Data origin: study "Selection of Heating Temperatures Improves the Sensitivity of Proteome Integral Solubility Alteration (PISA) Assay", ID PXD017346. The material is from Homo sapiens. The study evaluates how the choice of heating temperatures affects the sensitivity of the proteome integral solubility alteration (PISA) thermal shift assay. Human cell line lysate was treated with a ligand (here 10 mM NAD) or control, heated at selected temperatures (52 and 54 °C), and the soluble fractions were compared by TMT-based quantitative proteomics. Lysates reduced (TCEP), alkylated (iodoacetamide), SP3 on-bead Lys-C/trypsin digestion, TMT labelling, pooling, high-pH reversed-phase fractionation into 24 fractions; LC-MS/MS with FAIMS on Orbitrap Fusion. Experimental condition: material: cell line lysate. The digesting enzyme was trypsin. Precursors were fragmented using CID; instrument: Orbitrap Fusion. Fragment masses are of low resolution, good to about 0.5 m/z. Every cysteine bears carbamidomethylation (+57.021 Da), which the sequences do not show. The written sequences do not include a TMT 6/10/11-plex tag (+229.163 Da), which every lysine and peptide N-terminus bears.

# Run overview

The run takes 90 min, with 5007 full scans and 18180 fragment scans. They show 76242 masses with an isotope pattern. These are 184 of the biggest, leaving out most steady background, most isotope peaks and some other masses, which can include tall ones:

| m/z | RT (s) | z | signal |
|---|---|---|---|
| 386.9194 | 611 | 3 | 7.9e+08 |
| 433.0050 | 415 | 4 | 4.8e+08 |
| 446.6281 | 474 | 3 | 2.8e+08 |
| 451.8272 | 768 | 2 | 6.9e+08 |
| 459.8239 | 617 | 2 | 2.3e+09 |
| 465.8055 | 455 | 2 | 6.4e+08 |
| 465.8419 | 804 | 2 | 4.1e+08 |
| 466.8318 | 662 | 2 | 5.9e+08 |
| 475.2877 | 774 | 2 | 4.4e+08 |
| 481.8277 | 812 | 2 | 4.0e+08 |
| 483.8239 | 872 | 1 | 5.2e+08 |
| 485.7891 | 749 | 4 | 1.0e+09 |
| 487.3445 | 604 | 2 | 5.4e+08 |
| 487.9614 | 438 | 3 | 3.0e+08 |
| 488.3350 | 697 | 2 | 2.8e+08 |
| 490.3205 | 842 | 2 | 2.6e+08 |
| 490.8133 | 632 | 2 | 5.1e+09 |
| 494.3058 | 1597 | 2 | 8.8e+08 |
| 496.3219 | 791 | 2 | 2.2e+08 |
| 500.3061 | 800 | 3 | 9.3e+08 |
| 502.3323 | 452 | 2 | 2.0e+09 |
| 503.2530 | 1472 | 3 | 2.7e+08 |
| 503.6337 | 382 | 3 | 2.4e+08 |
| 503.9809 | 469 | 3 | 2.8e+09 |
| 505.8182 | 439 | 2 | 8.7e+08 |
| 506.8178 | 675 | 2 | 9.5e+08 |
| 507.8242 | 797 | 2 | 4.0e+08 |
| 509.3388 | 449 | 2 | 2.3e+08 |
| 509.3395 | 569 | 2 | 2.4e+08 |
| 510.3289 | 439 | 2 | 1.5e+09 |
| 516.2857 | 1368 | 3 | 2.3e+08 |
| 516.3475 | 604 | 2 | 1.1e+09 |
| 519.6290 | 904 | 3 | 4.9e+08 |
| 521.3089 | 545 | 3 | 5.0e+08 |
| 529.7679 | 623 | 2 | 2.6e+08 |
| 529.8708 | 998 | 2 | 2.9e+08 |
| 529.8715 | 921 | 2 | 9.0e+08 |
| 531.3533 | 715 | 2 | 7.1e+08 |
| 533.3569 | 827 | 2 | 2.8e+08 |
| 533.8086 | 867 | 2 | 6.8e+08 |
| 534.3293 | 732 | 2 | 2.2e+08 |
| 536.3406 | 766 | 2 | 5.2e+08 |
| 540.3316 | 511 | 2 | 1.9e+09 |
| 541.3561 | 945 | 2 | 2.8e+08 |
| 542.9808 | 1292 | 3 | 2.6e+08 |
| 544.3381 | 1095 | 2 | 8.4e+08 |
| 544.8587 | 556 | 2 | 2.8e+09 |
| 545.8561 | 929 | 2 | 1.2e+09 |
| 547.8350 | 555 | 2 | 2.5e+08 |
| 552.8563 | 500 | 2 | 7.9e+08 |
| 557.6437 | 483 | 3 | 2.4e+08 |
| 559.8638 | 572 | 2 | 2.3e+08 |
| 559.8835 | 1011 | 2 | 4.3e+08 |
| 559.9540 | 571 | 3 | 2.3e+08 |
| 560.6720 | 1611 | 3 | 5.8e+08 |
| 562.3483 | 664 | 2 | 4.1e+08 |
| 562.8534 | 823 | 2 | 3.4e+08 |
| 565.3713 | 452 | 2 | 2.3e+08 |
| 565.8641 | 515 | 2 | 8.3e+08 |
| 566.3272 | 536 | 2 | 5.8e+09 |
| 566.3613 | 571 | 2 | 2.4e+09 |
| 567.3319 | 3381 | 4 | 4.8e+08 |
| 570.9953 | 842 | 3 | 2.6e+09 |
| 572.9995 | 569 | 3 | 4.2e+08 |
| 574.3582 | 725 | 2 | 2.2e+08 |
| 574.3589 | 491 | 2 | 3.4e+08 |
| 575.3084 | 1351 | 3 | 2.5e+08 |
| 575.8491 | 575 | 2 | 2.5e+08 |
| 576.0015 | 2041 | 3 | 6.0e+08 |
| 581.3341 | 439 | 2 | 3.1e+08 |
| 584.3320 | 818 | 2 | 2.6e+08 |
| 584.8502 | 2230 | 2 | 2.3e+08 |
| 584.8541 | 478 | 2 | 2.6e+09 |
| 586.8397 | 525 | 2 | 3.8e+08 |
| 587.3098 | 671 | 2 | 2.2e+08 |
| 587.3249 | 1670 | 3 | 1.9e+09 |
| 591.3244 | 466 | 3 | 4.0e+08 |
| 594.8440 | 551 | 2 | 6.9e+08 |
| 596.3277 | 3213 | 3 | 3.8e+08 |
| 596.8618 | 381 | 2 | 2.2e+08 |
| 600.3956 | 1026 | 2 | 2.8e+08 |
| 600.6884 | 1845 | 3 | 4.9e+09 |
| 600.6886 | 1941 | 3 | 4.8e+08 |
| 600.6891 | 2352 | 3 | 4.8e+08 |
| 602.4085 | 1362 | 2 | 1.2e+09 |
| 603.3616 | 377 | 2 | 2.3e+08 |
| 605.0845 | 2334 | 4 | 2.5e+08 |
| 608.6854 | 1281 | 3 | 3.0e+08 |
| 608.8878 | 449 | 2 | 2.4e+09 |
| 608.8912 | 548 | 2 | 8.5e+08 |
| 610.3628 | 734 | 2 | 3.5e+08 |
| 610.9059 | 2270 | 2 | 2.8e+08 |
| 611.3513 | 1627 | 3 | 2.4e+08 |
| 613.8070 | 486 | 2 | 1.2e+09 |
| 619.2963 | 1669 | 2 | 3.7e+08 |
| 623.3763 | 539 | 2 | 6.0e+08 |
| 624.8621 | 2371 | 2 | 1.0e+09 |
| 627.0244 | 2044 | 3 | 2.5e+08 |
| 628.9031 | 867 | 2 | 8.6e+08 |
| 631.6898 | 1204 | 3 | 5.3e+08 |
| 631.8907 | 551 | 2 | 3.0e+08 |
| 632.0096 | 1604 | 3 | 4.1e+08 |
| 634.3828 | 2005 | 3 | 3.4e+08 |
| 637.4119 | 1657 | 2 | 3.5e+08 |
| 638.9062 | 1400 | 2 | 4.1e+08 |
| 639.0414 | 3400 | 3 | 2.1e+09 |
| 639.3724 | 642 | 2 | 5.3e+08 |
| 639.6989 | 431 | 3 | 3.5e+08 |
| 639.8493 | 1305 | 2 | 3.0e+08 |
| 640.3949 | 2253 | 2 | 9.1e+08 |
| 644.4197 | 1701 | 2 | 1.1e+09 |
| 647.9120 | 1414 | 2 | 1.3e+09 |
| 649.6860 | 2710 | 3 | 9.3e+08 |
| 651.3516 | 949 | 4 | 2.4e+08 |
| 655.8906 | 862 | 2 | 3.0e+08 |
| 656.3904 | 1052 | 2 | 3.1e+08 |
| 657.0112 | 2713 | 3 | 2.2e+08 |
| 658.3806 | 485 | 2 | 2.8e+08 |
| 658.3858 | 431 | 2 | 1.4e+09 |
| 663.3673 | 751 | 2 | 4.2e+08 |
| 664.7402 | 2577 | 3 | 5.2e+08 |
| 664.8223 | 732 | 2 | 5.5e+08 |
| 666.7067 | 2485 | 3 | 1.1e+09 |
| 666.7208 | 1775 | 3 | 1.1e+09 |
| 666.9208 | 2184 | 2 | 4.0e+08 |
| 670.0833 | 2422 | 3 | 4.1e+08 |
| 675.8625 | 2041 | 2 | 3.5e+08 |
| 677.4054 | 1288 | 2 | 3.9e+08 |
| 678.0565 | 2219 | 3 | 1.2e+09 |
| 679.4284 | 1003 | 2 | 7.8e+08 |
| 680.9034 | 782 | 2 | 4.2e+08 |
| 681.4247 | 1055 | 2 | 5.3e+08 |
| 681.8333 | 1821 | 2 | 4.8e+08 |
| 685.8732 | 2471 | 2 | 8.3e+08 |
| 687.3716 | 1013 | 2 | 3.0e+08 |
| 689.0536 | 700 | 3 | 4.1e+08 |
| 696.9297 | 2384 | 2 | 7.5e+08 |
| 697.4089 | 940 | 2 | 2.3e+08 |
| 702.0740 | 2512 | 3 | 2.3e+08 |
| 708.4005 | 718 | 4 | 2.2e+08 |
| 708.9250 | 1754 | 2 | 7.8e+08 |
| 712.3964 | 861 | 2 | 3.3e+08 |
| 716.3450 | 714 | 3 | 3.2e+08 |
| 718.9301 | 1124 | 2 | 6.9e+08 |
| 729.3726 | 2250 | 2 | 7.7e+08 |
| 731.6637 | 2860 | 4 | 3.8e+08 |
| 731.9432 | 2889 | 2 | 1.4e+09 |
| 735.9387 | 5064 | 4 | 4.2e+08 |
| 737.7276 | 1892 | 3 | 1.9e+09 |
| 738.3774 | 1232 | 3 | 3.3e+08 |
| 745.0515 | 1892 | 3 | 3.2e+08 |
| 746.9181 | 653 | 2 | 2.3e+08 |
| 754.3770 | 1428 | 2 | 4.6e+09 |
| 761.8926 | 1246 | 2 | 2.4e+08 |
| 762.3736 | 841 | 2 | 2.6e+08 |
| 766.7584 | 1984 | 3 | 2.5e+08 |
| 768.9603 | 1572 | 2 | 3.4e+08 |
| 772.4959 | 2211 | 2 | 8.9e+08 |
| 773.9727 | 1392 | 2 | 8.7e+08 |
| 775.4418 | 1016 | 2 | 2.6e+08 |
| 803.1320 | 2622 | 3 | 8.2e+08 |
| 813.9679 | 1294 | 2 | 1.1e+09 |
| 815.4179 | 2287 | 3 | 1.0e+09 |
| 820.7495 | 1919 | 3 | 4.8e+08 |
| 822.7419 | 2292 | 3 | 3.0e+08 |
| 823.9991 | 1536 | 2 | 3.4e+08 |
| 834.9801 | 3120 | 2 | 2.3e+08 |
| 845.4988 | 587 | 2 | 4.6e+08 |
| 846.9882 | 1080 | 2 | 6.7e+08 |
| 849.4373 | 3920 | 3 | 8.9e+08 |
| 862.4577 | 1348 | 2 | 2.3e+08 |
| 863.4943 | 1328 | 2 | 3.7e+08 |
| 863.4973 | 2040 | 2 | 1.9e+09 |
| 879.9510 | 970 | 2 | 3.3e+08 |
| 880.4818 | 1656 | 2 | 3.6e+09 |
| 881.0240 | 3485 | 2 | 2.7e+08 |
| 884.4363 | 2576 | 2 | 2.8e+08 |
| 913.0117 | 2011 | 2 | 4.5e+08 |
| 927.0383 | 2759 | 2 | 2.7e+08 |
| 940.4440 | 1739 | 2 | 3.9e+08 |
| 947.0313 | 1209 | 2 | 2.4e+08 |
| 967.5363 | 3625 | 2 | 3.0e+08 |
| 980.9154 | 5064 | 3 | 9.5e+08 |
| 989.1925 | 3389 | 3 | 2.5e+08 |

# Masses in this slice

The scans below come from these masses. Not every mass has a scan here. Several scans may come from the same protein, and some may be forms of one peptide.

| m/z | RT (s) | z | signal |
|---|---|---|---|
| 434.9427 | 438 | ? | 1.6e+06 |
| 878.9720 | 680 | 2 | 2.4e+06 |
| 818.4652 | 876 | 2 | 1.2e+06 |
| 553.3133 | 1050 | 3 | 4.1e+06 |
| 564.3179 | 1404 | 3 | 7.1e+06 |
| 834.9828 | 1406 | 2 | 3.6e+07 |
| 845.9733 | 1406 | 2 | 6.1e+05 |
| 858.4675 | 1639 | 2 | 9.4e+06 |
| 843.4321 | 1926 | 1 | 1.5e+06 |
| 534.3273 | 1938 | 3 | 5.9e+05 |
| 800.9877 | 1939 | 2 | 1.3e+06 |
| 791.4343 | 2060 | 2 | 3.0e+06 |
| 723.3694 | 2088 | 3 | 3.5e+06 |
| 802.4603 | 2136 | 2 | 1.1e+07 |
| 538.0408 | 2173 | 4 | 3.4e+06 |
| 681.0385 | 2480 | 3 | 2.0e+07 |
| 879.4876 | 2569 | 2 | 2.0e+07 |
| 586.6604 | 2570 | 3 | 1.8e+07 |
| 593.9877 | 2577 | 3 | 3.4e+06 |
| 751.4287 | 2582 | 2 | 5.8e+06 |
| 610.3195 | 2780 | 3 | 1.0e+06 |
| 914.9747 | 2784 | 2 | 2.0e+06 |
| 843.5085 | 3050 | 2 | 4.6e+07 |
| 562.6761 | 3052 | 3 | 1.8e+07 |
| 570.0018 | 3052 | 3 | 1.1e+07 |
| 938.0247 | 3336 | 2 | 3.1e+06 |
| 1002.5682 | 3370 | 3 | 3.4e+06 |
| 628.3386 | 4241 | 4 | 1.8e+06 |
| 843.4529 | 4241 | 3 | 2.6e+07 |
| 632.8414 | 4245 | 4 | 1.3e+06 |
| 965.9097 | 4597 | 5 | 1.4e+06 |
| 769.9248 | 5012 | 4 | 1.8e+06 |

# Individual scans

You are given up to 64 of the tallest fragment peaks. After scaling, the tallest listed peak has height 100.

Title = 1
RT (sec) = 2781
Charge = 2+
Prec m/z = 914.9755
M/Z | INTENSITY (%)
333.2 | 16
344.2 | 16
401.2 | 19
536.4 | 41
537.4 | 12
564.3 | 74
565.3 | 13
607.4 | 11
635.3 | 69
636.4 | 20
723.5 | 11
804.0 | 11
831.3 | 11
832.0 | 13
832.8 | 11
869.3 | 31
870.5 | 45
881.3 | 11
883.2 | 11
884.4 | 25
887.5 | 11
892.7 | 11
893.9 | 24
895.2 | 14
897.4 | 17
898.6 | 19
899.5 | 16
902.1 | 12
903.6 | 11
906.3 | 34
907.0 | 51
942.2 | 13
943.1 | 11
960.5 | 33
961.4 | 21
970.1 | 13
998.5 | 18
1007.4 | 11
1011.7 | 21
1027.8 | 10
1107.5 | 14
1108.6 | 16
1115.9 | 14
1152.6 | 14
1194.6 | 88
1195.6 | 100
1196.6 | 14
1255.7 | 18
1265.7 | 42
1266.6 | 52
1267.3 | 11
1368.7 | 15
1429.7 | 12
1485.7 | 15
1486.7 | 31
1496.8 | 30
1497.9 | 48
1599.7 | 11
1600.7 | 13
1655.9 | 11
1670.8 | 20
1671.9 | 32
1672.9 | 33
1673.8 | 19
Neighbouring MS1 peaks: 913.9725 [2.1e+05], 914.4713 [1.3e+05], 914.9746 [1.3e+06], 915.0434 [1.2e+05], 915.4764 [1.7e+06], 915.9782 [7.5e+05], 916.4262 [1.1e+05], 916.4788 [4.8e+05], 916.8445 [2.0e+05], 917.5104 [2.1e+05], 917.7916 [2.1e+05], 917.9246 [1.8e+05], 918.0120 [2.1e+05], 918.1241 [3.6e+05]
Fragment annotation: y3 (333.2), y7 (869.3), y8 (998.5), y10 (1194.6), y11 (1265.7), y13 (1485.7), b1 (344.2), b2 (401.2), b3 (564.3), b4 (635.3), b6 (831.3), b7 (960.5), b8 (1107.5), b11 (1496.8), a3 (536.4), a4 (607.4), prec-H2O^2+ (906.3), prec-NH3^2+ (907.0), b3 M+1 (565.3), b4 M+1 (636.4), b7 M+1 (961.4)
Assignment: NGYAPVEFFLEGTR, probability 99%

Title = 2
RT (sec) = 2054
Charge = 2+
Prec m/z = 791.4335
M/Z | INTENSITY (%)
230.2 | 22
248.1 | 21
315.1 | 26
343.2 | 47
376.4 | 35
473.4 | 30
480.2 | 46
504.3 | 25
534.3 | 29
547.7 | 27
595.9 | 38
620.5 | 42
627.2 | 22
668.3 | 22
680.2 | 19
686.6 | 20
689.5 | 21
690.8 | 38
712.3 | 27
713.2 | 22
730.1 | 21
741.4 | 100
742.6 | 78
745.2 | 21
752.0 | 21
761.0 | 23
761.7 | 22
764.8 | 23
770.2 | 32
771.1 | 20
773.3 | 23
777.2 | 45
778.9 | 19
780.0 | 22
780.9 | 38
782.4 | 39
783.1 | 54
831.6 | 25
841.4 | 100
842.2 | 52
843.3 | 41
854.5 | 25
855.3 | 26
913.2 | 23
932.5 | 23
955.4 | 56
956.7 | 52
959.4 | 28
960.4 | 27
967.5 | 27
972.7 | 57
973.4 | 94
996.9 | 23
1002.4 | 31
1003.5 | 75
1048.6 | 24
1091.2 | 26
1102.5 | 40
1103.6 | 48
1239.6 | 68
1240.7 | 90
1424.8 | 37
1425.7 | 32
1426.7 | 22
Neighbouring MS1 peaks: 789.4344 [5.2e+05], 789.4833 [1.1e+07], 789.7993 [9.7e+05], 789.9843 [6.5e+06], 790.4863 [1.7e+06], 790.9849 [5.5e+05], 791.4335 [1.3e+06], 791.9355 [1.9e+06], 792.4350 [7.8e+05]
Fragment annotation: y4 (534.3), y7 (841.4), y8 (955.4), y9 (1102.5), y10 (1239.6), y10^2+ (620.5), b1 (343.2), b2 (480.2), b4 (741.4), b7 (1048.6), a1 (315.1), prec-H2O^2+ (782.4), y7 M+1 (842.2)
Assignment: IHFNPPLPMMR, probability 75%

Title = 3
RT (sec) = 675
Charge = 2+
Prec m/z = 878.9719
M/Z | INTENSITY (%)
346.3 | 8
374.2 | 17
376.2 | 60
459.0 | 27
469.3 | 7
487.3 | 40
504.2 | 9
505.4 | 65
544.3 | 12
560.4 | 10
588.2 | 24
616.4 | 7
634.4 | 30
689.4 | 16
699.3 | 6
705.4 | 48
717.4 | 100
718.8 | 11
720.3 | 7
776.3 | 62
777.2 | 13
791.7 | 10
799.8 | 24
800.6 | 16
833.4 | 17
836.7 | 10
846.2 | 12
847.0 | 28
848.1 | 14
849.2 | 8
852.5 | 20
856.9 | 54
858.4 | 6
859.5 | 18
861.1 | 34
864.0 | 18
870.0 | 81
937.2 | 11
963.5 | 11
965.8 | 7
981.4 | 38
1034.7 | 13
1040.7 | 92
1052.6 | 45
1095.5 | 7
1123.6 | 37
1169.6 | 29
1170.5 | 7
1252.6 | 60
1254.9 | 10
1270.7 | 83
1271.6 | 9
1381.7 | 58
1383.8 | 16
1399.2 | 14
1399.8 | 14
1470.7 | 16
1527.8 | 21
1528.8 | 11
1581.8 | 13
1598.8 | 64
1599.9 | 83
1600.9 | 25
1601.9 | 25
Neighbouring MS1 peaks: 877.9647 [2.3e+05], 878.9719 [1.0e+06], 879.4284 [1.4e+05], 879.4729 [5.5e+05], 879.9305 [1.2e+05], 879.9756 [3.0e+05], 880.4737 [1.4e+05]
Fragment annotation: y1 (376.2), y2 (505.4), y3 (634.4), y4 (705.4), y5 (776.3), y7 (1040.7), y8 (1169.6), y9 (1270.7), y10 (1383.8), y11 (1470.7), b2 (374.2), b3 (487.3), b4 (588.2), b5 (717.4), b7 (981.4), b8 (1052.6), b9 (1123.6), b10 (1252.6), b11 (1381.7), y3-H2O (616.4), y6-H2O (859.5), b3-H2O (469.3), b5-H2O (699.3), b7-H2O (963.5), a2 (346.3), a4 (560.4), a5 (689.4), a6 (852.5), a9 (1095.5), prec-H2O^2+ (870.0), y5 M+1 (777.2), y8 M+1 (1170.5), y9 M+1 (1271.6)
Assignment: GSITEYTAAEEK, probability 99%

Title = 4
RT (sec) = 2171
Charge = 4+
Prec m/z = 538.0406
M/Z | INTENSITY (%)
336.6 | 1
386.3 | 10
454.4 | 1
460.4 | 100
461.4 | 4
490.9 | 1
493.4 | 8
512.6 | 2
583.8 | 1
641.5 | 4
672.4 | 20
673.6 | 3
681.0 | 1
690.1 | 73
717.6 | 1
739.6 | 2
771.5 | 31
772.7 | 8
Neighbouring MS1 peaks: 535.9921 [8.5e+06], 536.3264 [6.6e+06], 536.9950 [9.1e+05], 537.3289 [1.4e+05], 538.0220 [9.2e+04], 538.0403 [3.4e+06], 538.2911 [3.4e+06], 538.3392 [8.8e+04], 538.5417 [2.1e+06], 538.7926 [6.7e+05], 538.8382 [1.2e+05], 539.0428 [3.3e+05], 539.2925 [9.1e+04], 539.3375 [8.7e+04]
Fragment annotation: y11^2+ (690.1), y12^2+ (739.6), b4 (672.4), b5 (771.5), b5^2+ (386.3)
Assignment: VDVEVPDVSLEGPEGK with a sodium ion in place of a proton (+21.982 Da) (unlocalised), probability 40%

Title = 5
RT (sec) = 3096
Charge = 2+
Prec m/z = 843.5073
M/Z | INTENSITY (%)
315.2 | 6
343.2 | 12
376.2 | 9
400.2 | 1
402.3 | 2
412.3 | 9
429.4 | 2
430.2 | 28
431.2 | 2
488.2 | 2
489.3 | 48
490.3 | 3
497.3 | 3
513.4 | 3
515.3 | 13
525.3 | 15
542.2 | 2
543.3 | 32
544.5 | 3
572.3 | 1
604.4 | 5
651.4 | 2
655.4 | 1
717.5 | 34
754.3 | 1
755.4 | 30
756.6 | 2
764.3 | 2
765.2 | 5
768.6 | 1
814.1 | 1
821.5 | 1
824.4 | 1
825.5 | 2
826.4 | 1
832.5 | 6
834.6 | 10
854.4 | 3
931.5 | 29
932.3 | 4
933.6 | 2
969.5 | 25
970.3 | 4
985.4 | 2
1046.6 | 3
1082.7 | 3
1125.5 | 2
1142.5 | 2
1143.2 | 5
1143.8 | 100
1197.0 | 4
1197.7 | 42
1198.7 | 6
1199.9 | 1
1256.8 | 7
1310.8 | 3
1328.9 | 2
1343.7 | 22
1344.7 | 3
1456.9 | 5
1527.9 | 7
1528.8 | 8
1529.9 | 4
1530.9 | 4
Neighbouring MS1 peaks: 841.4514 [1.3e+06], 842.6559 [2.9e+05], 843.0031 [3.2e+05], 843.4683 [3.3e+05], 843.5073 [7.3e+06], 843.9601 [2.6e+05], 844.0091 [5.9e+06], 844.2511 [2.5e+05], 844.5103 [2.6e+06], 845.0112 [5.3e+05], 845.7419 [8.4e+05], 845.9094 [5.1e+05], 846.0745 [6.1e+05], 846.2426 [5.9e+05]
Fragment annotation: y1 (376.2), y2 (489.3), y3 (604.4), y4 (717.5), y5 (832.5), y6 (931.5), y7 (1046.6), y8 (1143.8), y9 (1256.8), y10 (1343.7), b1 (343.2), b2 (430.2), b3 (543.3), b5 (755.4), b6 (854.4), b7 (969.5), b8 (1082.7), b9 (1197.7), b10 (1310.8), y8-H2O (1125.5), b2-H2O (412.3), b3-H2O (525.3), a1 (315.2), a3 (515.3), prec-H2O^2+ (834.6), b2 M+1 (431.2), y2 M+1 (490.3), b3 M+1 (544.5), b7 M+1 (970.3), b9 M+1 (1198.7), y10 M+1 (1344.7)
Assignment: ISIPDVDLDLK, probability 99%

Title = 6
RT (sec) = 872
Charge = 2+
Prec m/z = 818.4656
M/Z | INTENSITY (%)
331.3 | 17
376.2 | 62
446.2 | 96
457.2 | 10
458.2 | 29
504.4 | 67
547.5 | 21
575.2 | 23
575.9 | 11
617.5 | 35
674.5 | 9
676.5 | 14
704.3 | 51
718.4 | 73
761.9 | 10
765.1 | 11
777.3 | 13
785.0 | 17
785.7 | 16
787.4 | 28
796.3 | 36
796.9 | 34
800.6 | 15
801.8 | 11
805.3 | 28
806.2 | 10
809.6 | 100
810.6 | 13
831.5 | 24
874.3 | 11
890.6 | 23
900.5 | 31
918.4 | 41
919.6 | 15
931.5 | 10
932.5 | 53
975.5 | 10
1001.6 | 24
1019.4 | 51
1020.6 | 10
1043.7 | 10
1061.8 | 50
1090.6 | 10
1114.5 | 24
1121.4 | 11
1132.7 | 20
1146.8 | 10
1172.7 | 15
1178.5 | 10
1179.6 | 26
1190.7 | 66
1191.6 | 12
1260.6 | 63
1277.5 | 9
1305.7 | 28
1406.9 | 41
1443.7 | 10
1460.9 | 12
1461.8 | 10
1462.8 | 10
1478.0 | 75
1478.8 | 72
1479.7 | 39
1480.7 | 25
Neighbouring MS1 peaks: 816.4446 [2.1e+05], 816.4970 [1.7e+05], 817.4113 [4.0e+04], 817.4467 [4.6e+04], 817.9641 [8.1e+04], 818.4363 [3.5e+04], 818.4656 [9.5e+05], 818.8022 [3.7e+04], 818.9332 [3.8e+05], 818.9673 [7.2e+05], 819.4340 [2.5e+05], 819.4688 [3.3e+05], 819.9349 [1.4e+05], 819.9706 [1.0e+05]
Fragment annotation: y1 (376.2), y2 (504.4), y3 (617.5), y4 (718.4), y5 (831.5), y6 (932.5), y7 (1061.8), y8 (1190.7), y9 (1305.7), b1 (331.3), b2 (446.2), b3 (575.2), b4 (704.3), b5 (805.3), b6 (918.4), b7 (1019.4), b8 (1132.7), b9 (1260.6), y8-H2O (1172.7), b5-H2O (787.4), b8-H2O (1114.5), a5 (777.3), prec-H2O^2+ (809.6), b5 M+1 (806.2), b6 M+1 (919.6), b7 M+1 (1020.6), y8 M+1 (1191.6)
Assignment: TDEETLTLQK, probability 99%

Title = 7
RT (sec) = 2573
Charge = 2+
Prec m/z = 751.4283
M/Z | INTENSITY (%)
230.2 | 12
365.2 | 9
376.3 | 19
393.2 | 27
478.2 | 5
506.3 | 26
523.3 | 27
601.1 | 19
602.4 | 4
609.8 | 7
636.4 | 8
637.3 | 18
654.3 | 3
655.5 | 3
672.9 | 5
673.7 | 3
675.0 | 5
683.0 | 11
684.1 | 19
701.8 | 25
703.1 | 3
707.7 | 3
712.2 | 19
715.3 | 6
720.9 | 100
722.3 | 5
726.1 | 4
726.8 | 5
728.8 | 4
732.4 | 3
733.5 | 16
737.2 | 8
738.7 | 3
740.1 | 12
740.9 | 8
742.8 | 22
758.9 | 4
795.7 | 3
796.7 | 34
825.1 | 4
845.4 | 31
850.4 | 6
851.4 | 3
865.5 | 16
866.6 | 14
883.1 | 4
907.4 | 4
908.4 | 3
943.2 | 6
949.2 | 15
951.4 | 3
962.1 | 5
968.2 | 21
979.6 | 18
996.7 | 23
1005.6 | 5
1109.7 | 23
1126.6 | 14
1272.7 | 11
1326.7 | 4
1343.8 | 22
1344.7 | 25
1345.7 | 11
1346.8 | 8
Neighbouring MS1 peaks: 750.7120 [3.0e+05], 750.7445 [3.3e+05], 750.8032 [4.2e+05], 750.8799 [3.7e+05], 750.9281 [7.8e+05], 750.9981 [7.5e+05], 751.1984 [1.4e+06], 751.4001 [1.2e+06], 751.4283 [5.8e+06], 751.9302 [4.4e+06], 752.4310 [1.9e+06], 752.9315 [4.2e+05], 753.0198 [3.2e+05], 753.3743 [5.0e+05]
Fragment annotation: y1 (376.3), y2 (523.3), y3 (636.4), y5 (865.5), y6 (996.7), y7 (1109.7), b1 (393.2), b2 (506.3), b3 (637.3), b6 (979.6), b7 (1126.6), y4-H2O (732.4), y4-NH3 (733.5), a1 (365.2), a2 (478.2), prec-H2O^2+ (742.8)
Assignment: YLMDNLFK, probability 99%

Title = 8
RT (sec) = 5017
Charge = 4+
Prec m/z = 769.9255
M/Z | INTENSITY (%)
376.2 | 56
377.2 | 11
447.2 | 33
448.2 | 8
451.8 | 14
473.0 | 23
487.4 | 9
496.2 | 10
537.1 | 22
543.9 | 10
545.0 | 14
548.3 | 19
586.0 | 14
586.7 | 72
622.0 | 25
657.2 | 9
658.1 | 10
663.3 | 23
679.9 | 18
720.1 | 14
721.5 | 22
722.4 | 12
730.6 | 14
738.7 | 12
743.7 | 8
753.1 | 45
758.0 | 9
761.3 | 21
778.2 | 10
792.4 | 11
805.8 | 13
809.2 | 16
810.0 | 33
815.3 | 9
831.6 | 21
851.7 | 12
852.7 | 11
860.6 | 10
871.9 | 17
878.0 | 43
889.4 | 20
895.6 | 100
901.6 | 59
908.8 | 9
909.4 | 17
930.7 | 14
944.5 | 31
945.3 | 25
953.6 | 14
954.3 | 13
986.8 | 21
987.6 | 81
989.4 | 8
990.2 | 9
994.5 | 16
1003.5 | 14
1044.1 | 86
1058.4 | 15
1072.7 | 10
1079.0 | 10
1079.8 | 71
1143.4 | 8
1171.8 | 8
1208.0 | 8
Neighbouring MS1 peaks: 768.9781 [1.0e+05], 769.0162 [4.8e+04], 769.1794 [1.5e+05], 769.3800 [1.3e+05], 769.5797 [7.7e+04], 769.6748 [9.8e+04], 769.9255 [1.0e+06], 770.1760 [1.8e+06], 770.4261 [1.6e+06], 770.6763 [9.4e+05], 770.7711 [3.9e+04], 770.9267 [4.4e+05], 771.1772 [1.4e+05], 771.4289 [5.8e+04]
Fragment annotation: y1 (376.2), y2 (447.2), y3 (548.3), y4 (663.3), y5 (792.4), y7^2+ (496.2), y11^2+ (730.6), y13^2+ (860.6), y15^2+ (953.6), y16^2+ (1003.5), b6 (944.5), b7 (1072.7), b11^2+ (753.1), b14^2+ (930.7), b17^2+ (1079.0), y1 M+1 (377.2), y2 M+1 (448.2)
Assignment: LLCSQLQVADFLQNILAQEDTAK, probability 99%

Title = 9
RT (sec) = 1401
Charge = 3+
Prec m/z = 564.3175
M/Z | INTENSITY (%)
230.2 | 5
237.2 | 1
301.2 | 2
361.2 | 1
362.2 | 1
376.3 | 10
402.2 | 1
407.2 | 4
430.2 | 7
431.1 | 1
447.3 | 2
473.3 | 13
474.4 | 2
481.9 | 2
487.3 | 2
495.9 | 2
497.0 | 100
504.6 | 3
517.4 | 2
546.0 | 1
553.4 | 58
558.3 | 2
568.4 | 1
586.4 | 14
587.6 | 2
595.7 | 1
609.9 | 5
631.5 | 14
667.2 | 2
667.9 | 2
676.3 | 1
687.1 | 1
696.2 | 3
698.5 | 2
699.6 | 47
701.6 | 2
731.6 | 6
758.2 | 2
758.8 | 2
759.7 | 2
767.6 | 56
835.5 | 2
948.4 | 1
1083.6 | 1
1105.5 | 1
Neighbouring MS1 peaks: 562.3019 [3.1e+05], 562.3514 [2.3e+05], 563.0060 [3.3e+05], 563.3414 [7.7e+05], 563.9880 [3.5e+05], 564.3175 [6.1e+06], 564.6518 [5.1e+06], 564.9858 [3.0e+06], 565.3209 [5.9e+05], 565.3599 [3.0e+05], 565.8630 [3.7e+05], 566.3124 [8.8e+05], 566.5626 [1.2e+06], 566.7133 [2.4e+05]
Fragment annotation: y1 (376.3), y2 (473.3), y3 (586.4), y7^2+ (497.0), y10^2+ (631.5), y11^2+ (696.2), b2 (430.2), b9 (1105.5), b9^2+ (553.4), b10^2+ (609.9), prec-H2O^3+ (558.3), b2 M+1 (431.1), y2 M+1 (474.4), y3 M+1 (587.6)
Assignment: AEGPDVAVDLPK, carrying a sodium ion in place of a proton (+21.982 Da) at an undetermined site, probability 90%

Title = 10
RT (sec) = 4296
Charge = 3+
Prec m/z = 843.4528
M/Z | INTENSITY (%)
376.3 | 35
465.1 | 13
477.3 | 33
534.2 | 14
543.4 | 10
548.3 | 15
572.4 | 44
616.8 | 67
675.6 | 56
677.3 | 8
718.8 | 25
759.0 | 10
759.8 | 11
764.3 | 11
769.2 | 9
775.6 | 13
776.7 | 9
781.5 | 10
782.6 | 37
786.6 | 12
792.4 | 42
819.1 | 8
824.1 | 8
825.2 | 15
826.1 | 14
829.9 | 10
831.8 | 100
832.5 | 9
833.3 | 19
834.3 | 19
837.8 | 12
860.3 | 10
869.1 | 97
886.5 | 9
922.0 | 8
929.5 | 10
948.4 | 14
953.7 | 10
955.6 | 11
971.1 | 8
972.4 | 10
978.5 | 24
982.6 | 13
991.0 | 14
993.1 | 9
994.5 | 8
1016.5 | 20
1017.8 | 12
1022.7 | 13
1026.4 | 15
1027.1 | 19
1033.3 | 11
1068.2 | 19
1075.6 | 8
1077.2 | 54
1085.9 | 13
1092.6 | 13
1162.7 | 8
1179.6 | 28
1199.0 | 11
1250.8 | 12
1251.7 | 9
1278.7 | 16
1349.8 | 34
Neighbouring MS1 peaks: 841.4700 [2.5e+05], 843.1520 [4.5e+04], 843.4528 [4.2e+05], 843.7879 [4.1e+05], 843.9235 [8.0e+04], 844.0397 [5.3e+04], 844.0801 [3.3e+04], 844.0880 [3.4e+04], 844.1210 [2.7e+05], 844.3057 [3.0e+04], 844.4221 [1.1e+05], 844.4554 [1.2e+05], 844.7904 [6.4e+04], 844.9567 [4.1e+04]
Fragment annotation: y1 (376.3), y2 (477.3), y3 (548.3), y4 (677.3), y5 (792.4), y6 (978.5), y7 (1092.6), y8 (1179.6), y9 (1278.7), b4 (572.4), b6 (782.6), b7 (929.5), b10 (1250.8), b11 (1349.8), b11^2+ (675.6), b12^2+ (718.8), b14^2+ (869.1), b16^2+ (991.0), b18^2+ (1077.2), b9-H2O^2+ (543.4), b10-H2O^2+ (616.8), b18-H2O^2+ (1068.2), b17^2+ or y16-H2O^2+ (1026.4), b10 M+1 (1251.7)
Assignment: SAALPIFSSFVSNWDEATK, probability 99%

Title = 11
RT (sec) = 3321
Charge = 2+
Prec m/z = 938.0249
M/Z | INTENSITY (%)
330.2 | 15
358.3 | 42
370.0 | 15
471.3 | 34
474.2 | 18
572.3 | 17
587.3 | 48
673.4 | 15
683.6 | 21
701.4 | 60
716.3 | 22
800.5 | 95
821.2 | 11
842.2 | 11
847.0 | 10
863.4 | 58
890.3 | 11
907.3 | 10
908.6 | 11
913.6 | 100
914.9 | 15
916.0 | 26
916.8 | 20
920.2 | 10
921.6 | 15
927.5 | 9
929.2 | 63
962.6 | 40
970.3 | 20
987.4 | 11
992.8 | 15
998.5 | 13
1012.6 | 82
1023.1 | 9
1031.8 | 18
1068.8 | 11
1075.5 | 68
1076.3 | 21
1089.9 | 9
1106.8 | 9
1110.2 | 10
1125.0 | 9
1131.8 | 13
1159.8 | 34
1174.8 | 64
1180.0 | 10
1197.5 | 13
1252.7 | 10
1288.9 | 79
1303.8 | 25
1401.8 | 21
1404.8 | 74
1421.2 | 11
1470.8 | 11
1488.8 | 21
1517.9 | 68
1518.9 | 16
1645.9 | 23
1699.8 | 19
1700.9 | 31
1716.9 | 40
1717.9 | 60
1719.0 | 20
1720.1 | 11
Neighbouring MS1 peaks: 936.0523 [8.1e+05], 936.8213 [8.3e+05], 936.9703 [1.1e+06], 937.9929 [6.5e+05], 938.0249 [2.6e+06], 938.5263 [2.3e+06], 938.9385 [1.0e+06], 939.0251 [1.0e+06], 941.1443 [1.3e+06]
Fragment annotation: y4 (474.2), y5 (587.3), y6 (716.3), y7 (863.4), y8 (962.6), y9 (1075.5), y10 (1174.8), y11 (1303.8), y12 (1404.8), y13 (1517.9), b1 (358.3), b2 (471.3), b3 (572.3), b4 (701.4), b5 (800.5), b6 (913.6), b7 (1012.6), b8 (1159.8), b9 (1288.9), b10 (1401.8), b11 (1488.8), b13 (1700.9), b4-H2O (683.6), b11-H2O (1470.8), a1 (330.2), a4 (673.4), a8 (1131.8), prec-H2O^2+ (929.2), y9 M+1 (1076.3), y13 M+1 (1518.9)
Assignment: QLTEVLVFELSPDR, probability 99%

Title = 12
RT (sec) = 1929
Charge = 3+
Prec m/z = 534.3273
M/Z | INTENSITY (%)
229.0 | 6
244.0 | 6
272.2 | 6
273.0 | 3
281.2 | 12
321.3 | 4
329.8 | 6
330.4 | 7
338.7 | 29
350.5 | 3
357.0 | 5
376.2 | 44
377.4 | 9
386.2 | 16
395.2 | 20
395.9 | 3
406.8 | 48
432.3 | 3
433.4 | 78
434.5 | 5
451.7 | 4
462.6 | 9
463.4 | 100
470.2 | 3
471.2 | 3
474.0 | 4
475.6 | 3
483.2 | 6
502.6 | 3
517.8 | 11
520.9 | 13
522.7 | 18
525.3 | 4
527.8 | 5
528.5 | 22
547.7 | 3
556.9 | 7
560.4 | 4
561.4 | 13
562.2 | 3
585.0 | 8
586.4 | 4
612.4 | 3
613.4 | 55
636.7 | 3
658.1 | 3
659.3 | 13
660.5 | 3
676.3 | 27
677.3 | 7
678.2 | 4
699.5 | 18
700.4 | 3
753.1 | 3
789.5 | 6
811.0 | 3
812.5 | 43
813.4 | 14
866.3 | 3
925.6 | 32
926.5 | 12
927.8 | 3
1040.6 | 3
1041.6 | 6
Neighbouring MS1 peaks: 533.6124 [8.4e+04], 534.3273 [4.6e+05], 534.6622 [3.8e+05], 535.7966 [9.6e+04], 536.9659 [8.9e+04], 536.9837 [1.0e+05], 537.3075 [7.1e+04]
Fragment annotation: y1 (376.2), y2 (433.4), y3 (561.4), y3^2+ (281.2), y4 (676.3), y4^2+ (338.7), y5 (789.5), y5^2+ (395.2), b3 (586.4), b4 (699.5), b5 (812.5), b5^2+ (406.8), b6 (925.6), b6^2+ (463.4), b7 (1040.6), b7^2+ (520.9), b8^2+ (585.0), b9^2+ (613.4), y4-NH3 (659.3), y5-H2O^2+ (386.2), prec-H2O^3+ (528.5), y1 M+1 (377.4), y2 M+1 (434.5), y4 M+1 (677.3), b4 M+1 (700.4), b5 M+1 (813.4), b6 M+1 (926.5)
Assignment: QLDILIDQGK, probability 99%

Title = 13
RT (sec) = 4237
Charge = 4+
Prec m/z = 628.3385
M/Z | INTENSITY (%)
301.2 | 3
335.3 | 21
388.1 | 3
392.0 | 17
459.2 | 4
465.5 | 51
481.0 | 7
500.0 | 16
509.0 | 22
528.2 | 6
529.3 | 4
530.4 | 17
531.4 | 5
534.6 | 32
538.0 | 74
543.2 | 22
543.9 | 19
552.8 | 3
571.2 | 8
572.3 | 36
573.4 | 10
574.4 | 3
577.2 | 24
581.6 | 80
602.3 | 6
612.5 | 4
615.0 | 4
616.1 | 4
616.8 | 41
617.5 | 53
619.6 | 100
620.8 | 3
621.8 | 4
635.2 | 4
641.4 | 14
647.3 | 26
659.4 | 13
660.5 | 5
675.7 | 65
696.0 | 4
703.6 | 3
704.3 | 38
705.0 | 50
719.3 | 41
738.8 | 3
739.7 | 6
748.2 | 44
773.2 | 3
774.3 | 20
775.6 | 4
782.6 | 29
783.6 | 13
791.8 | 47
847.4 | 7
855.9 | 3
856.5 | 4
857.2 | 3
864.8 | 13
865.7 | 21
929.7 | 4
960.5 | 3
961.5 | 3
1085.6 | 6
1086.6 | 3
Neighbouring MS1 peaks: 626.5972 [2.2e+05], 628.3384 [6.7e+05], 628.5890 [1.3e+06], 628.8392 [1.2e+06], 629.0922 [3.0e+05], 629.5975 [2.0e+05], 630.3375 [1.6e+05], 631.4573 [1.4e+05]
Relative to scan 10, this peptide measures about 18.01 Da lighter. Shared peaks include scan 10's b4, b6, b7, b11^2+ and b12^2+. Moved by the same mass: that scan's y3 to 530.4, y4 to 659.4, y5 to 774.3, y6 to 960.5.
Fragment annotation: y3 (530.4), y4 (659.4), y5 (774.3), y6 (960.5), y7^2+ (538.0), y8^2+ (581.6), y10^2+ (704.3), y11^2+ (748.2), y12^2+ (791.8), y13^2+ (864.8), b4 (572.3), b5^2+ (335.3), b6 (782.6), b6^2+ (392.0), b7 (929.7), b8^2+ (509.0), b11^2+ (675.7), b12^2+ (719.3), b9-H2O (1085.6), b9-H2O^2+ (543.2), b10-H2O^2+ (616.8), y4-H2O or a5 (641.4), y3 M+1 (531.4), b4 M+1 (573.4), y4 M+1 (660.5), b6 M+1 (783.6), b9-H2O M+1 (1086.6)
Assignment: SAALPIFSSFVSNWDEAT(-18.01)K, probability 70%; else SAALPIFSSFVSNWDE(-18.01)ATK, probability 15%
These differ only in where the modification sits.

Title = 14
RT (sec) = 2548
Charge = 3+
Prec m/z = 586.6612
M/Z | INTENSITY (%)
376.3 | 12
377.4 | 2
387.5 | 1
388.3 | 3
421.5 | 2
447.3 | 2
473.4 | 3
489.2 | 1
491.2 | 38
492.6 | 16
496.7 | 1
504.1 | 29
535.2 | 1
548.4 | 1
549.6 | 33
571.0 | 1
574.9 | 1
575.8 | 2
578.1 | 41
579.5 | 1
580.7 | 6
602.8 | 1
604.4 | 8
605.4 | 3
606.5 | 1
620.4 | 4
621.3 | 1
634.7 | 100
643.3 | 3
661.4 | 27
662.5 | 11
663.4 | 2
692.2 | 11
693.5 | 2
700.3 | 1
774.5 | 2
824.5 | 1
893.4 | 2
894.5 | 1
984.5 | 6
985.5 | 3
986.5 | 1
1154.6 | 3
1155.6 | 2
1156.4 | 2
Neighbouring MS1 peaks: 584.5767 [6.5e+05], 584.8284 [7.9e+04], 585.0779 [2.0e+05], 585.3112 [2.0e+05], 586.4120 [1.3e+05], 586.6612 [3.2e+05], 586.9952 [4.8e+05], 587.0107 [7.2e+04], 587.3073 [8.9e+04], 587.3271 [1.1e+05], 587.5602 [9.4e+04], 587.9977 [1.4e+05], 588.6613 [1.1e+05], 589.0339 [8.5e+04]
Fragment annotation: y1 (376.3), y2 (491.2), y3 (604.4), y4 (661.4), b4 (620.4), b7 (984.5), b7^2+ (492.6), b8^2+ (549.6), b9 (1154.6), b9^2+ (578.1), b10^2+ (634.7), b11^2+ (692.2), prec-H2O^3+ (580.7), y1 M+1 (377.4), y3 M+1 (605.4), b4 M+1 (621.3), y4 M+1 (662.5), b7 M+1 (985.5), b9 M+1 (1155.6)
Assignment: AATFFGCIGIDK, probability 99%

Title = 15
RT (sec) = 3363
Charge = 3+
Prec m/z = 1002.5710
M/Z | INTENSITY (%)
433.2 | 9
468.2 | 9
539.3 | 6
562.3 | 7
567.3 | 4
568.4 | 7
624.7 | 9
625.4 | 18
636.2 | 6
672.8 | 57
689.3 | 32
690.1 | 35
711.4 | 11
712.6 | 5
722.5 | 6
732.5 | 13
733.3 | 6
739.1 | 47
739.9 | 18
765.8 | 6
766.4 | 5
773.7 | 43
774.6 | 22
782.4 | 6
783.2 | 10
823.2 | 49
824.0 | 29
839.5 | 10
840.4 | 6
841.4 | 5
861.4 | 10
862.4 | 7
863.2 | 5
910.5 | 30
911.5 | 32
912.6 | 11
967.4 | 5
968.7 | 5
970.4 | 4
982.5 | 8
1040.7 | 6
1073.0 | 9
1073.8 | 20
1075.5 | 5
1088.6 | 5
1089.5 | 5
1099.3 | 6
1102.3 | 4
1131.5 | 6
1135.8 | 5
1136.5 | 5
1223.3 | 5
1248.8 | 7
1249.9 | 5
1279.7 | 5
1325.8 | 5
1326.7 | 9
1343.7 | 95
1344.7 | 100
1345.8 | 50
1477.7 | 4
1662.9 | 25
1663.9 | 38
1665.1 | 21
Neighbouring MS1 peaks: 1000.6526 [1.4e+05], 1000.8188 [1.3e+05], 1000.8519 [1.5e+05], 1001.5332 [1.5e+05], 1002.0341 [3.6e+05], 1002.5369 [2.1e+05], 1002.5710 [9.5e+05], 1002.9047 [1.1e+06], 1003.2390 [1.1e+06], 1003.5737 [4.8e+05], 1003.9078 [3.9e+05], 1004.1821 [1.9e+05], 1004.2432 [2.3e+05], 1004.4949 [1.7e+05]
Fragment annotation: y2 (433.2), y3 (562.3), y5 (732.5), y6 (861.4), y8 (1088.6), y11 (1343.7), y11^2+ (672.8), b5 (711.4), b6 (839.5), b7 (910.5), b9 (1135.8), b10 (1248.8), b11^2+ (689.3), b12^2+ (739.1), b13^2+ (782.4), b14 (1662.9), b19^2+ (1073.0), y11-H2O (1325.8), y11-NH3 (1326.7), b13-H2O^2+ (773.7), b14-H2O^2+ (823.2), b5 M+1 (712.6), y5 M+1 (733.3), b6 M+1 (840.4), b10 M+1 (1249.9), y11 M+1 (1344.7)
Assignment: PGLTIQAPQLEVSVPSANIEGLEGK, probability 99%

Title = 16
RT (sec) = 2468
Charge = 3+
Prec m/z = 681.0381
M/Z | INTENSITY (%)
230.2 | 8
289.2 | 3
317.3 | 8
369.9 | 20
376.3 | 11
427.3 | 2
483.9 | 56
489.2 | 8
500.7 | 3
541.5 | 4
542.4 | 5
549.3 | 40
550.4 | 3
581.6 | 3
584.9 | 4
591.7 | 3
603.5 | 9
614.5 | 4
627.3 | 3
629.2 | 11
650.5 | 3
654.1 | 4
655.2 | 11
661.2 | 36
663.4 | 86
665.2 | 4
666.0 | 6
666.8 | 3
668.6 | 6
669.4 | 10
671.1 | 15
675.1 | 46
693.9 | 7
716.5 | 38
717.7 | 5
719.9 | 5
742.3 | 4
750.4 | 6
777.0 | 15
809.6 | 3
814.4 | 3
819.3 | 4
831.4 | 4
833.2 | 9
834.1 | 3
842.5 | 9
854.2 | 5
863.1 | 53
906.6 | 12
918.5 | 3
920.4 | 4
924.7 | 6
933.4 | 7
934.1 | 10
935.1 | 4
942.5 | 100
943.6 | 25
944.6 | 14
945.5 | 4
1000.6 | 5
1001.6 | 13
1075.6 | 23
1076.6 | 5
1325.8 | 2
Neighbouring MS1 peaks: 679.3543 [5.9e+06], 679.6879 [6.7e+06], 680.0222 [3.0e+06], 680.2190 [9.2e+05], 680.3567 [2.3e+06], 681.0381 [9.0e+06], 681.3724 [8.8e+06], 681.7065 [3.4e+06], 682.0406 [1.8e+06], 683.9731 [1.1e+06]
Fragment annotation: y1 (376.3), y2 (489.2), y3 (603.5), y4 (716.5), y5^2+ (427.3), y6^2+ (483.9), y7^2+ (541.5), y8^2+ (584.9), y9^2+ (650.5), y10^2+ (693.9), y11^2+ (750.4), y12^2+ (814.4), y13^2+ (863.1), b1 (317.3), b3 (542.4), b8 (1075.6), b10 (1325.8), b10^2+ (663.4), b11^2+ (719.9), b12^2+ (777.0), b13^2+ (833.2), b7-H2O (942.5), a1 (289.2), prec-H2O^3+ (675.1), y4 M+1 (717.7), b7-H2O M+1 (943.6), b8 M+1 (1076.6)
Assignment: SPQISMSDIDLNLK, carrying a sodium ion in place of a proton (+21.982 Da) at an undetermined site, probability 90%

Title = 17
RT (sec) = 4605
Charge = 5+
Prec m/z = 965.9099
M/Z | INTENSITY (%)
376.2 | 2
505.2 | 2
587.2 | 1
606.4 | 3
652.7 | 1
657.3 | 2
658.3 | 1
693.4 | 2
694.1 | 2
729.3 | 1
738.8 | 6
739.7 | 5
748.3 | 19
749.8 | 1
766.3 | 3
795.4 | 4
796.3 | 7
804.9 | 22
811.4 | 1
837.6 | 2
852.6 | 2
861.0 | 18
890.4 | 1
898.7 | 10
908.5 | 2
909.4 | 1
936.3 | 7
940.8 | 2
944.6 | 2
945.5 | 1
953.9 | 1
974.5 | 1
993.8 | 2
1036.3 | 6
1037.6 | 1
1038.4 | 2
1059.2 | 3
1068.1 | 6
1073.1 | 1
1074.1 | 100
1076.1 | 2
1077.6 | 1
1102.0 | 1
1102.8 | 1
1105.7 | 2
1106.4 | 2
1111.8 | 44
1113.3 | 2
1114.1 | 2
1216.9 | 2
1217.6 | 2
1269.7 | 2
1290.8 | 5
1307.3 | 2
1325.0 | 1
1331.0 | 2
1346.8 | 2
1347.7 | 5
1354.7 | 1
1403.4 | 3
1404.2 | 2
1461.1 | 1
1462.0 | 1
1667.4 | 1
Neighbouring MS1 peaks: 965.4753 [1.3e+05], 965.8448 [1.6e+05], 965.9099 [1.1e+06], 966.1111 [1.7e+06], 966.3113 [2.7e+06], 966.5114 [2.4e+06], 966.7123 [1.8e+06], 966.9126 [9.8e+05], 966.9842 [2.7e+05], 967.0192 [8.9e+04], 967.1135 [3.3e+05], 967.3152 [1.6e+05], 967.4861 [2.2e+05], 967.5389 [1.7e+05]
Fragment annotation: y1 (376.2), y2 (505.2), y3 (606.4), y4 (766.3), y5 (837.6), y6 (908.5), y12^2+ (804.9), y13^2+ (861.0), b18^2+ (1216.9), b21^2+ (1403.4), a5 (693.4), y4-H2O or y11^2+ (748.3), y6 M+1 (909.4)
Assignment: SYPGSQLDILIDQGKDDQFLLDGQLLPDNFIAACTEK, probability 90%

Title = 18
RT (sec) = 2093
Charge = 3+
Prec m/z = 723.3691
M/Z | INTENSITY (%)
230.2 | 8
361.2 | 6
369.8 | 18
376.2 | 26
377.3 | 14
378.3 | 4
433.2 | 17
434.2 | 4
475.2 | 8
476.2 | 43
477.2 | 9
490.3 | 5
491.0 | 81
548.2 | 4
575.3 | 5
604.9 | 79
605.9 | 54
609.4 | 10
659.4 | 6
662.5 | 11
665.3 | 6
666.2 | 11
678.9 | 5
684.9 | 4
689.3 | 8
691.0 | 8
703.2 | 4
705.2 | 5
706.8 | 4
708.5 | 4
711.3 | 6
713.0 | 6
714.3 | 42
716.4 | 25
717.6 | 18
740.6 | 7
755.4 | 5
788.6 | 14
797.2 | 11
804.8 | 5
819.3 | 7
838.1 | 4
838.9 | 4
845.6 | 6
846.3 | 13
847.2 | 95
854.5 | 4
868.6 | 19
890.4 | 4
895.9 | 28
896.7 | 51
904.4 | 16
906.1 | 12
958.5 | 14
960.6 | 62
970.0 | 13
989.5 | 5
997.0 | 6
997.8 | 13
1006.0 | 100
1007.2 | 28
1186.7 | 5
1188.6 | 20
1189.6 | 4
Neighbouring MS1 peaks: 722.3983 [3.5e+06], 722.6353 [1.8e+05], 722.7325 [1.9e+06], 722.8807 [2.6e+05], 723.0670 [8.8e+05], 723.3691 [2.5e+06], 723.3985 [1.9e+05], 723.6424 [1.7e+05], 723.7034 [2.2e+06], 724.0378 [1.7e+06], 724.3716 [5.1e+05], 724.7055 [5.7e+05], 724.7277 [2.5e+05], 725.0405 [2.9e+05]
Fragment annotation: -
Assignment: unassigned

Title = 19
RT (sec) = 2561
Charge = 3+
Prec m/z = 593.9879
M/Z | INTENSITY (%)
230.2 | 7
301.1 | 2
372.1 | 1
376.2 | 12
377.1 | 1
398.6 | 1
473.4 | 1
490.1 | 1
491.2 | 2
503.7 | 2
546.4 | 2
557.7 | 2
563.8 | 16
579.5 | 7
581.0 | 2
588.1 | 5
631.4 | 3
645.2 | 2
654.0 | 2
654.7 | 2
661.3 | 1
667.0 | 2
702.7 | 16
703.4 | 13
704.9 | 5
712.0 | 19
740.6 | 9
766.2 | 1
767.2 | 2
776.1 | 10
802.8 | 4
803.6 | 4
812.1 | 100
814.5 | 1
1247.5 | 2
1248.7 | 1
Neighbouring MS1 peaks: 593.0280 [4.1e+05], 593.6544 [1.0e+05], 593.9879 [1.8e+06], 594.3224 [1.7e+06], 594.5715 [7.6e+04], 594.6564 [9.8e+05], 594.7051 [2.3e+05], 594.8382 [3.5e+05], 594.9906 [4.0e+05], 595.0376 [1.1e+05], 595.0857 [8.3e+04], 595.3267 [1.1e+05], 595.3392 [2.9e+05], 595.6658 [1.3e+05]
Fragment annotation: -
Assignment: not identified

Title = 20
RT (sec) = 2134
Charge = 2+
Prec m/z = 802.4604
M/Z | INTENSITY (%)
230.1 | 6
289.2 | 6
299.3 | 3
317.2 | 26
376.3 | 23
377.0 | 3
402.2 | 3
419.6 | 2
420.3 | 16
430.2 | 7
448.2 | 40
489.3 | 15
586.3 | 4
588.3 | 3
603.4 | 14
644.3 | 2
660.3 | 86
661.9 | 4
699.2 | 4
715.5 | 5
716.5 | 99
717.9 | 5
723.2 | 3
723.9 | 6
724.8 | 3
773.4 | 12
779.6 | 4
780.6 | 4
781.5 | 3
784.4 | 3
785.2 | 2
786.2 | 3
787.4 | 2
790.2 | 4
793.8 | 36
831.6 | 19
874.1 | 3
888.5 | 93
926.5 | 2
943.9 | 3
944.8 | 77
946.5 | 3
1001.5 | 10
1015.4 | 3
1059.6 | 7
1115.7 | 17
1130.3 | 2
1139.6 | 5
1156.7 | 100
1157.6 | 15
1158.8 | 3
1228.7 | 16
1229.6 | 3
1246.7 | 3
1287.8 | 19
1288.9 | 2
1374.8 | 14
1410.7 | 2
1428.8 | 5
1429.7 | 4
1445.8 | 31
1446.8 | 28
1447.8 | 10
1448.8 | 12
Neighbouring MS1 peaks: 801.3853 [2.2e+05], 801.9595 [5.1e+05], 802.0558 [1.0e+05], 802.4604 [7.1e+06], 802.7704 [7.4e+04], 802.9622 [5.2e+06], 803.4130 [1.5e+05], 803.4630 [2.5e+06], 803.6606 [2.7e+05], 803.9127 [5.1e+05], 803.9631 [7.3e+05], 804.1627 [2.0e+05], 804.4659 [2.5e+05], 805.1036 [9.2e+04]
Fragment annotation: y1 (376.3), y2 (489.3), y3 (603.4), y4 (716.5), y5 (831.6), y6 (944.8), y7 (1059.6), y8 (1156.7), y9 (1287.8), y9^2+ (644.3), b1 (317.2), b2 (448.2), b4 (660.3), b5 (773.4), b6 (888.5), b7 (1001.5), b8 (1115.7), b9 (1228.7), y3-NH3 (586.3), y6-H2O (926.5), y8-NH3 (1139.6), b2-H2O (430.2), a1 (289.2), a2 (420.3), prec-H2O^2+ (793.8), y8 M+1 (1157.6), b9 M+1 (1229.6), y9 M+1 (1288.9)
Assignment: SMPDIDLNLK, probability 50%; else SMPDLDLNLK, probability 50%
I/L variants: identical fragment masses.

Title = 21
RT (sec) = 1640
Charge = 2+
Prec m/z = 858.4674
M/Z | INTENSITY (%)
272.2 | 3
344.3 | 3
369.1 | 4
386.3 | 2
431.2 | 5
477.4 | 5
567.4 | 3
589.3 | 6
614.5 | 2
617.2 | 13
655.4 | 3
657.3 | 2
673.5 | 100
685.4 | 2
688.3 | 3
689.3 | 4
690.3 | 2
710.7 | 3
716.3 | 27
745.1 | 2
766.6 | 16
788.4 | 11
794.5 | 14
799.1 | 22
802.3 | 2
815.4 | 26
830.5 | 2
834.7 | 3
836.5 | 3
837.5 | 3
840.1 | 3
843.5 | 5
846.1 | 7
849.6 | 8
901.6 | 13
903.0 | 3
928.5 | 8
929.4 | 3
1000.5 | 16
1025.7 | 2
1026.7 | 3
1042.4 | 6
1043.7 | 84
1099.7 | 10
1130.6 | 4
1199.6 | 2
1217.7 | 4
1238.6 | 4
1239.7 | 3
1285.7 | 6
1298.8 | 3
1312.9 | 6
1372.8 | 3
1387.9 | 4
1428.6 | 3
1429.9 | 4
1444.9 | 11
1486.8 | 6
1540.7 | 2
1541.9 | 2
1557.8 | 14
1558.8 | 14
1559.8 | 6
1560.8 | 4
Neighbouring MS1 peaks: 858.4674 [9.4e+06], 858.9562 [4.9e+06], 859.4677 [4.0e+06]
Fragment annotation: y2 (272.2), y3 (386.3), y6 (673.5), y7 (788.4), y8 (901.6), y9 (1000.5), y10 (1099.7), y11 (1285.7), y12 (1372.8), y13 (1429.9), b2 (344.3), b3 (431.2), b4 (617.2), b5 (716.3), b6 (815.4), b7 (928.5), b8 (1043.7), b9 (1130.6), b10 (1217.7), b12 (1444.9), b13 (1541.9), y3-NH3 (369.1), y6-H2O (655.4), b10-H2O (1199.6), b11-H2O (1312.9), a4 (589.3), a5 (688.3), prec-H2O^2+ (849.6), b7 M+1 (929.4)
Assignment: GGSWVVIDSSINPR, probability 99%

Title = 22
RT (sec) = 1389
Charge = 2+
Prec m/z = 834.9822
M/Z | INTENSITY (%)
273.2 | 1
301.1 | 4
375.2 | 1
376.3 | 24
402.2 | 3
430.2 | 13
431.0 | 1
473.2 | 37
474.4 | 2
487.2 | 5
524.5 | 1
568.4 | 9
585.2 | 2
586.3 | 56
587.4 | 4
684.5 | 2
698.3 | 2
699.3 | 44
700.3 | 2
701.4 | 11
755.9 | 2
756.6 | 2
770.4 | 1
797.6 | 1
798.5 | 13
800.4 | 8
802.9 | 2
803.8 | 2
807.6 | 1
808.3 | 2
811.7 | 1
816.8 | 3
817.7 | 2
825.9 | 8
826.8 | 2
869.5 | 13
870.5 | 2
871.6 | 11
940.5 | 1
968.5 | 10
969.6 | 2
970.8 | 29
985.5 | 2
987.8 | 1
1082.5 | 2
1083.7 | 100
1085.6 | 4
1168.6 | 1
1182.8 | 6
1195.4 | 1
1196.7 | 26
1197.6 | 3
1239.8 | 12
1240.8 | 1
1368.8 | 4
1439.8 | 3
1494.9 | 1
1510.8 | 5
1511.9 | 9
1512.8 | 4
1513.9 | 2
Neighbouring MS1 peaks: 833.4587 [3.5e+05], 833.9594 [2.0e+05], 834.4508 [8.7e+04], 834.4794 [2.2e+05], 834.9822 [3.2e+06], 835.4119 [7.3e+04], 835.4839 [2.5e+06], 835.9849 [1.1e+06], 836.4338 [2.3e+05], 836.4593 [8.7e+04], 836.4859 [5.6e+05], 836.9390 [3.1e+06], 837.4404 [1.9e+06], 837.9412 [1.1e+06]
Compared with scan 9, the neutral mass is about 21.98 Da lighter. The peaks in common include scan 9's b2, y1, y2 and y3. Shifted by that mass: scan 9's b9 to 1083.7.
Fragment annotation: y1 (376.3), y2 (473.2), y3 (586.3), y4 (701.4), y5 (800.4), y6 (871.6), y7 (970.8), y8 (1085.6), y9 (1182.8), y10 (1239.8), y11 (1368.8), b1 (301.1), b2 (430.2), b3 (487.2), b5 (699.3), b6 (798.5), b7 (869.5), b8 (968.5), b9 (1083.7), b10 (1196.7), y3-H2O (568.4), a2 (402.2), prec-H2O^2+ (825.9), b2 M+1 (431.0), y2 M+1 (474.4), y3 M+1 (587.4), b5 M+1 (700.3), b7 M+1 (870.5), b8 M+1 (969.6), b10 M+1 (1197.6), y10 M+1 (1240.8)
Assignment: AEGPDVAVDLPK, probability 99%

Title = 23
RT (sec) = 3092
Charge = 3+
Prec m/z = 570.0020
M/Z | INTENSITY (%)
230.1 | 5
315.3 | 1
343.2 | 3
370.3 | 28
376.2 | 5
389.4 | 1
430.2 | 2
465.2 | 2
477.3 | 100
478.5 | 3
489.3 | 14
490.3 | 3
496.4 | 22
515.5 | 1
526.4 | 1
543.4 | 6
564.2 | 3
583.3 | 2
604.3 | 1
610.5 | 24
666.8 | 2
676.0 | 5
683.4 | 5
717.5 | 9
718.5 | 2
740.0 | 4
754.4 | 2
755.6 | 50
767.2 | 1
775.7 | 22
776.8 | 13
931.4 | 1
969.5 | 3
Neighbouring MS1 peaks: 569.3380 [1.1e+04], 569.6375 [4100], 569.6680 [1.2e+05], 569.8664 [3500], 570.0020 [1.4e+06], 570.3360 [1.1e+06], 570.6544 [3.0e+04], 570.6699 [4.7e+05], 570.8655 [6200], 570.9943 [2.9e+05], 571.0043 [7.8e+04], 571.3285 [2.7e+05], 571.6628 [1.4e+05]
Relative to scan 5, the neutral mass is about 21.98 Da heavier. Recurring here: scan 5's b1, b2, b3, b5, y1, y2 and y4.
Fragment annotation: y1 (376.2), y2 (489.3), y4 (717.5), y6^2+ (477.3), y8^2+ (583.3), y10^2+ (683.4), b1 (343.2), b2 (430.2), b3 (543.4), b5 (755.6), b7^2+ (496.4), b9^2+ (610.5), b10^2+ (666.8), prec-H2O^3+ (564.2), y2 M+1 (490.3), y4 M+1 (718.5)
Assignment: ISIPDVDLDLK, carrying a sodium ion in place of a proton (+21.982 Da) at an undetermined site, probability 90%

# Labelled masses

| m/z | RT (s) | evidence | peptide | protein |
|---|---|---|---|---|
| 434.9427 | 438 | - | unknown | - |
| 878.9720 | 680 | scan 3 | GSITEYTAAEEK | BNIP2 |
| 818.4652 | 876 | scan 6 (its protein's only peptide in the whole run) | TDEETLTLQK | SCARA3 (rests on one peptide) |
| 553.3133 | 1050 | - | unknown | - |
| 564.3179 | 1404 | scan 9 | AEGPDVAVDLPK and a sodium ion in place of a proton (+21.982 Da), position not fixed by the fragments | AHNAK |
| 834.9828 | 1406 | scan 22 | AEGPDVAVDLPK | AHNAK |
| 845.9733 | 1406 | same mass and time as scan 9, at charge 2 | AEGPDVAVDLPK with a sodium ion in place of a proton (+21.982 Da) (unlocalised) | AHNAK |
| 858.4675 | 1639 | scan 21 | GGSWVVIDSSINPR | ACACA |
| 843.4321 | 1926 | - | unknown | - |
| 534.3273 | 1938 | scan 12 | QLDILIDQGK | ESD |
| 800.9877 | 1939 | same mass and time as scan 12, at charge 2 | QLDILIDQGK | ESD |
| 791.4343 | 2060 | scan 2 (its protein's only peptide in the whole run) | IHFNPPLPMMR (uncertain) | MAOB, if the peptide is right (rests on one peptide) |
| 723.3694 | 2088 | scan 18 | unknown | - |
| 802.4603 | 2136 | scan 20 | SMPDIDLNLK (I or L uncertain) | AHNAK |
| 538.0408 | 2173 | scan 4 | VDVEVPDVSLEGPEGK + a sodium ion in place of a proton (+21.982 Da) (site open) (only a guess) | AHNAK, if the peptide is right |
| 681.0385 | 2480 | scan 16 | SPQISMSDIDLNLK and a sodium ion in place of a proton (+21.982 Da), position not fixed by the fragments | AHNAK |
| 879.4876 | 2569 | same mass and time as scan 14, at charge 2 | AATFFGCIGIDK | ADK |
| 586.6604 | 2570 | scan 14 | AATFFGCIGIDK | ADK |
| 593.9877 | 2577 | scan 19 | unknown | - |
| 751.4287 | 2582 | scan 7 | YLMDNLFK | BNIP2 |
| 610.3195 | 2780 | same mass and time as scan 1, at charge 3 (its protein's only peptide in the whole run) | NGYAPVEFFLEGTR | GNPAT (rests on one peptide) |
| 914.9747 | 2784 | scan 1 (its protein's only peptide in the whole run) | NGYAPVEFFLEGTR | GNPAT (rests on one peptide) |
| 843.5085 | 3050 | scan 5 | ISIPDVDLDLK | AHNAK |
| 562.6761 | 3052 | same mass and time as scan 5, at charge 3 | ISIPDVDLDLK | AHNAK |
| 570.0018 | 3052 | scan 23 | ISIPDVDLDLK + a sodium ion in place of a proton (+21.982 Da) (site open) | AHNAK |
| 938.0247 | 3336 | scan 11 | QLTEVLVFELSPDR | EXOC8 |
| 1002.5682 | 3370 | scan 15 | PGLTIQAPQLEVSVPSANIEGLEGK | AHNAK |
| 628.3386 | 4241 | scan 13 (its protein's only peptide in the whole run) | SAALPIFSSFVSNWDEAT(-18.01)K (site uncertain) | RSL1D1 (rests on one peptide) |
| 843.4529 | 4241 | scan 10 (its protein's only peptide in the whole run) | SAALPIFSSFVSNWDEATK | RSL1D1 (rests on one peptide) |
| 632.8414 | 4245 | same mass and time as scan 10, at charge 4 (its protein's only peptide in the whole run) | SAALPIFSSFVSNWDEATK | RSL1D1 (rests on one peptide) |
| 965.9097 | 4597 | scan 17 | SYPGSQLDILIDQGKDDQFLLDGQLLPDNFIAACTEK | ESD |
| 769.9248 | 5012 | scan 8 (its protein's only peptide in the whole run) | LLCSQLQVADFLQNILAQEDTAK | ZWINT (rests on one peptide) |

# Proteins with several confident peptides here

- Scans 3 and 7: 2 peptides of BCL2/adenovirus E1B 19 kDa protein-interacting protein 2 (BNIP2, Q12982). These scans cover residues 113-124 and 185-192 of its 314 residues.
- Scans 5, 9, 15, 16, 20, 22 and 23: 5 peptides of Neuroblast differentiation-associated protein AHNAK (AHNAK, Q09666). These scans cover residues 345-369, 2708-2717, 3489-3500, 4516-4529 and 4849-4859 of its 5890 residues. Scan 4 may belong here too.
- Scans 12 and 17: 2 peptides of S-formylglutathione hydrolase (ESD, P10768). These scans cover residues 210-246 of its 282 residues.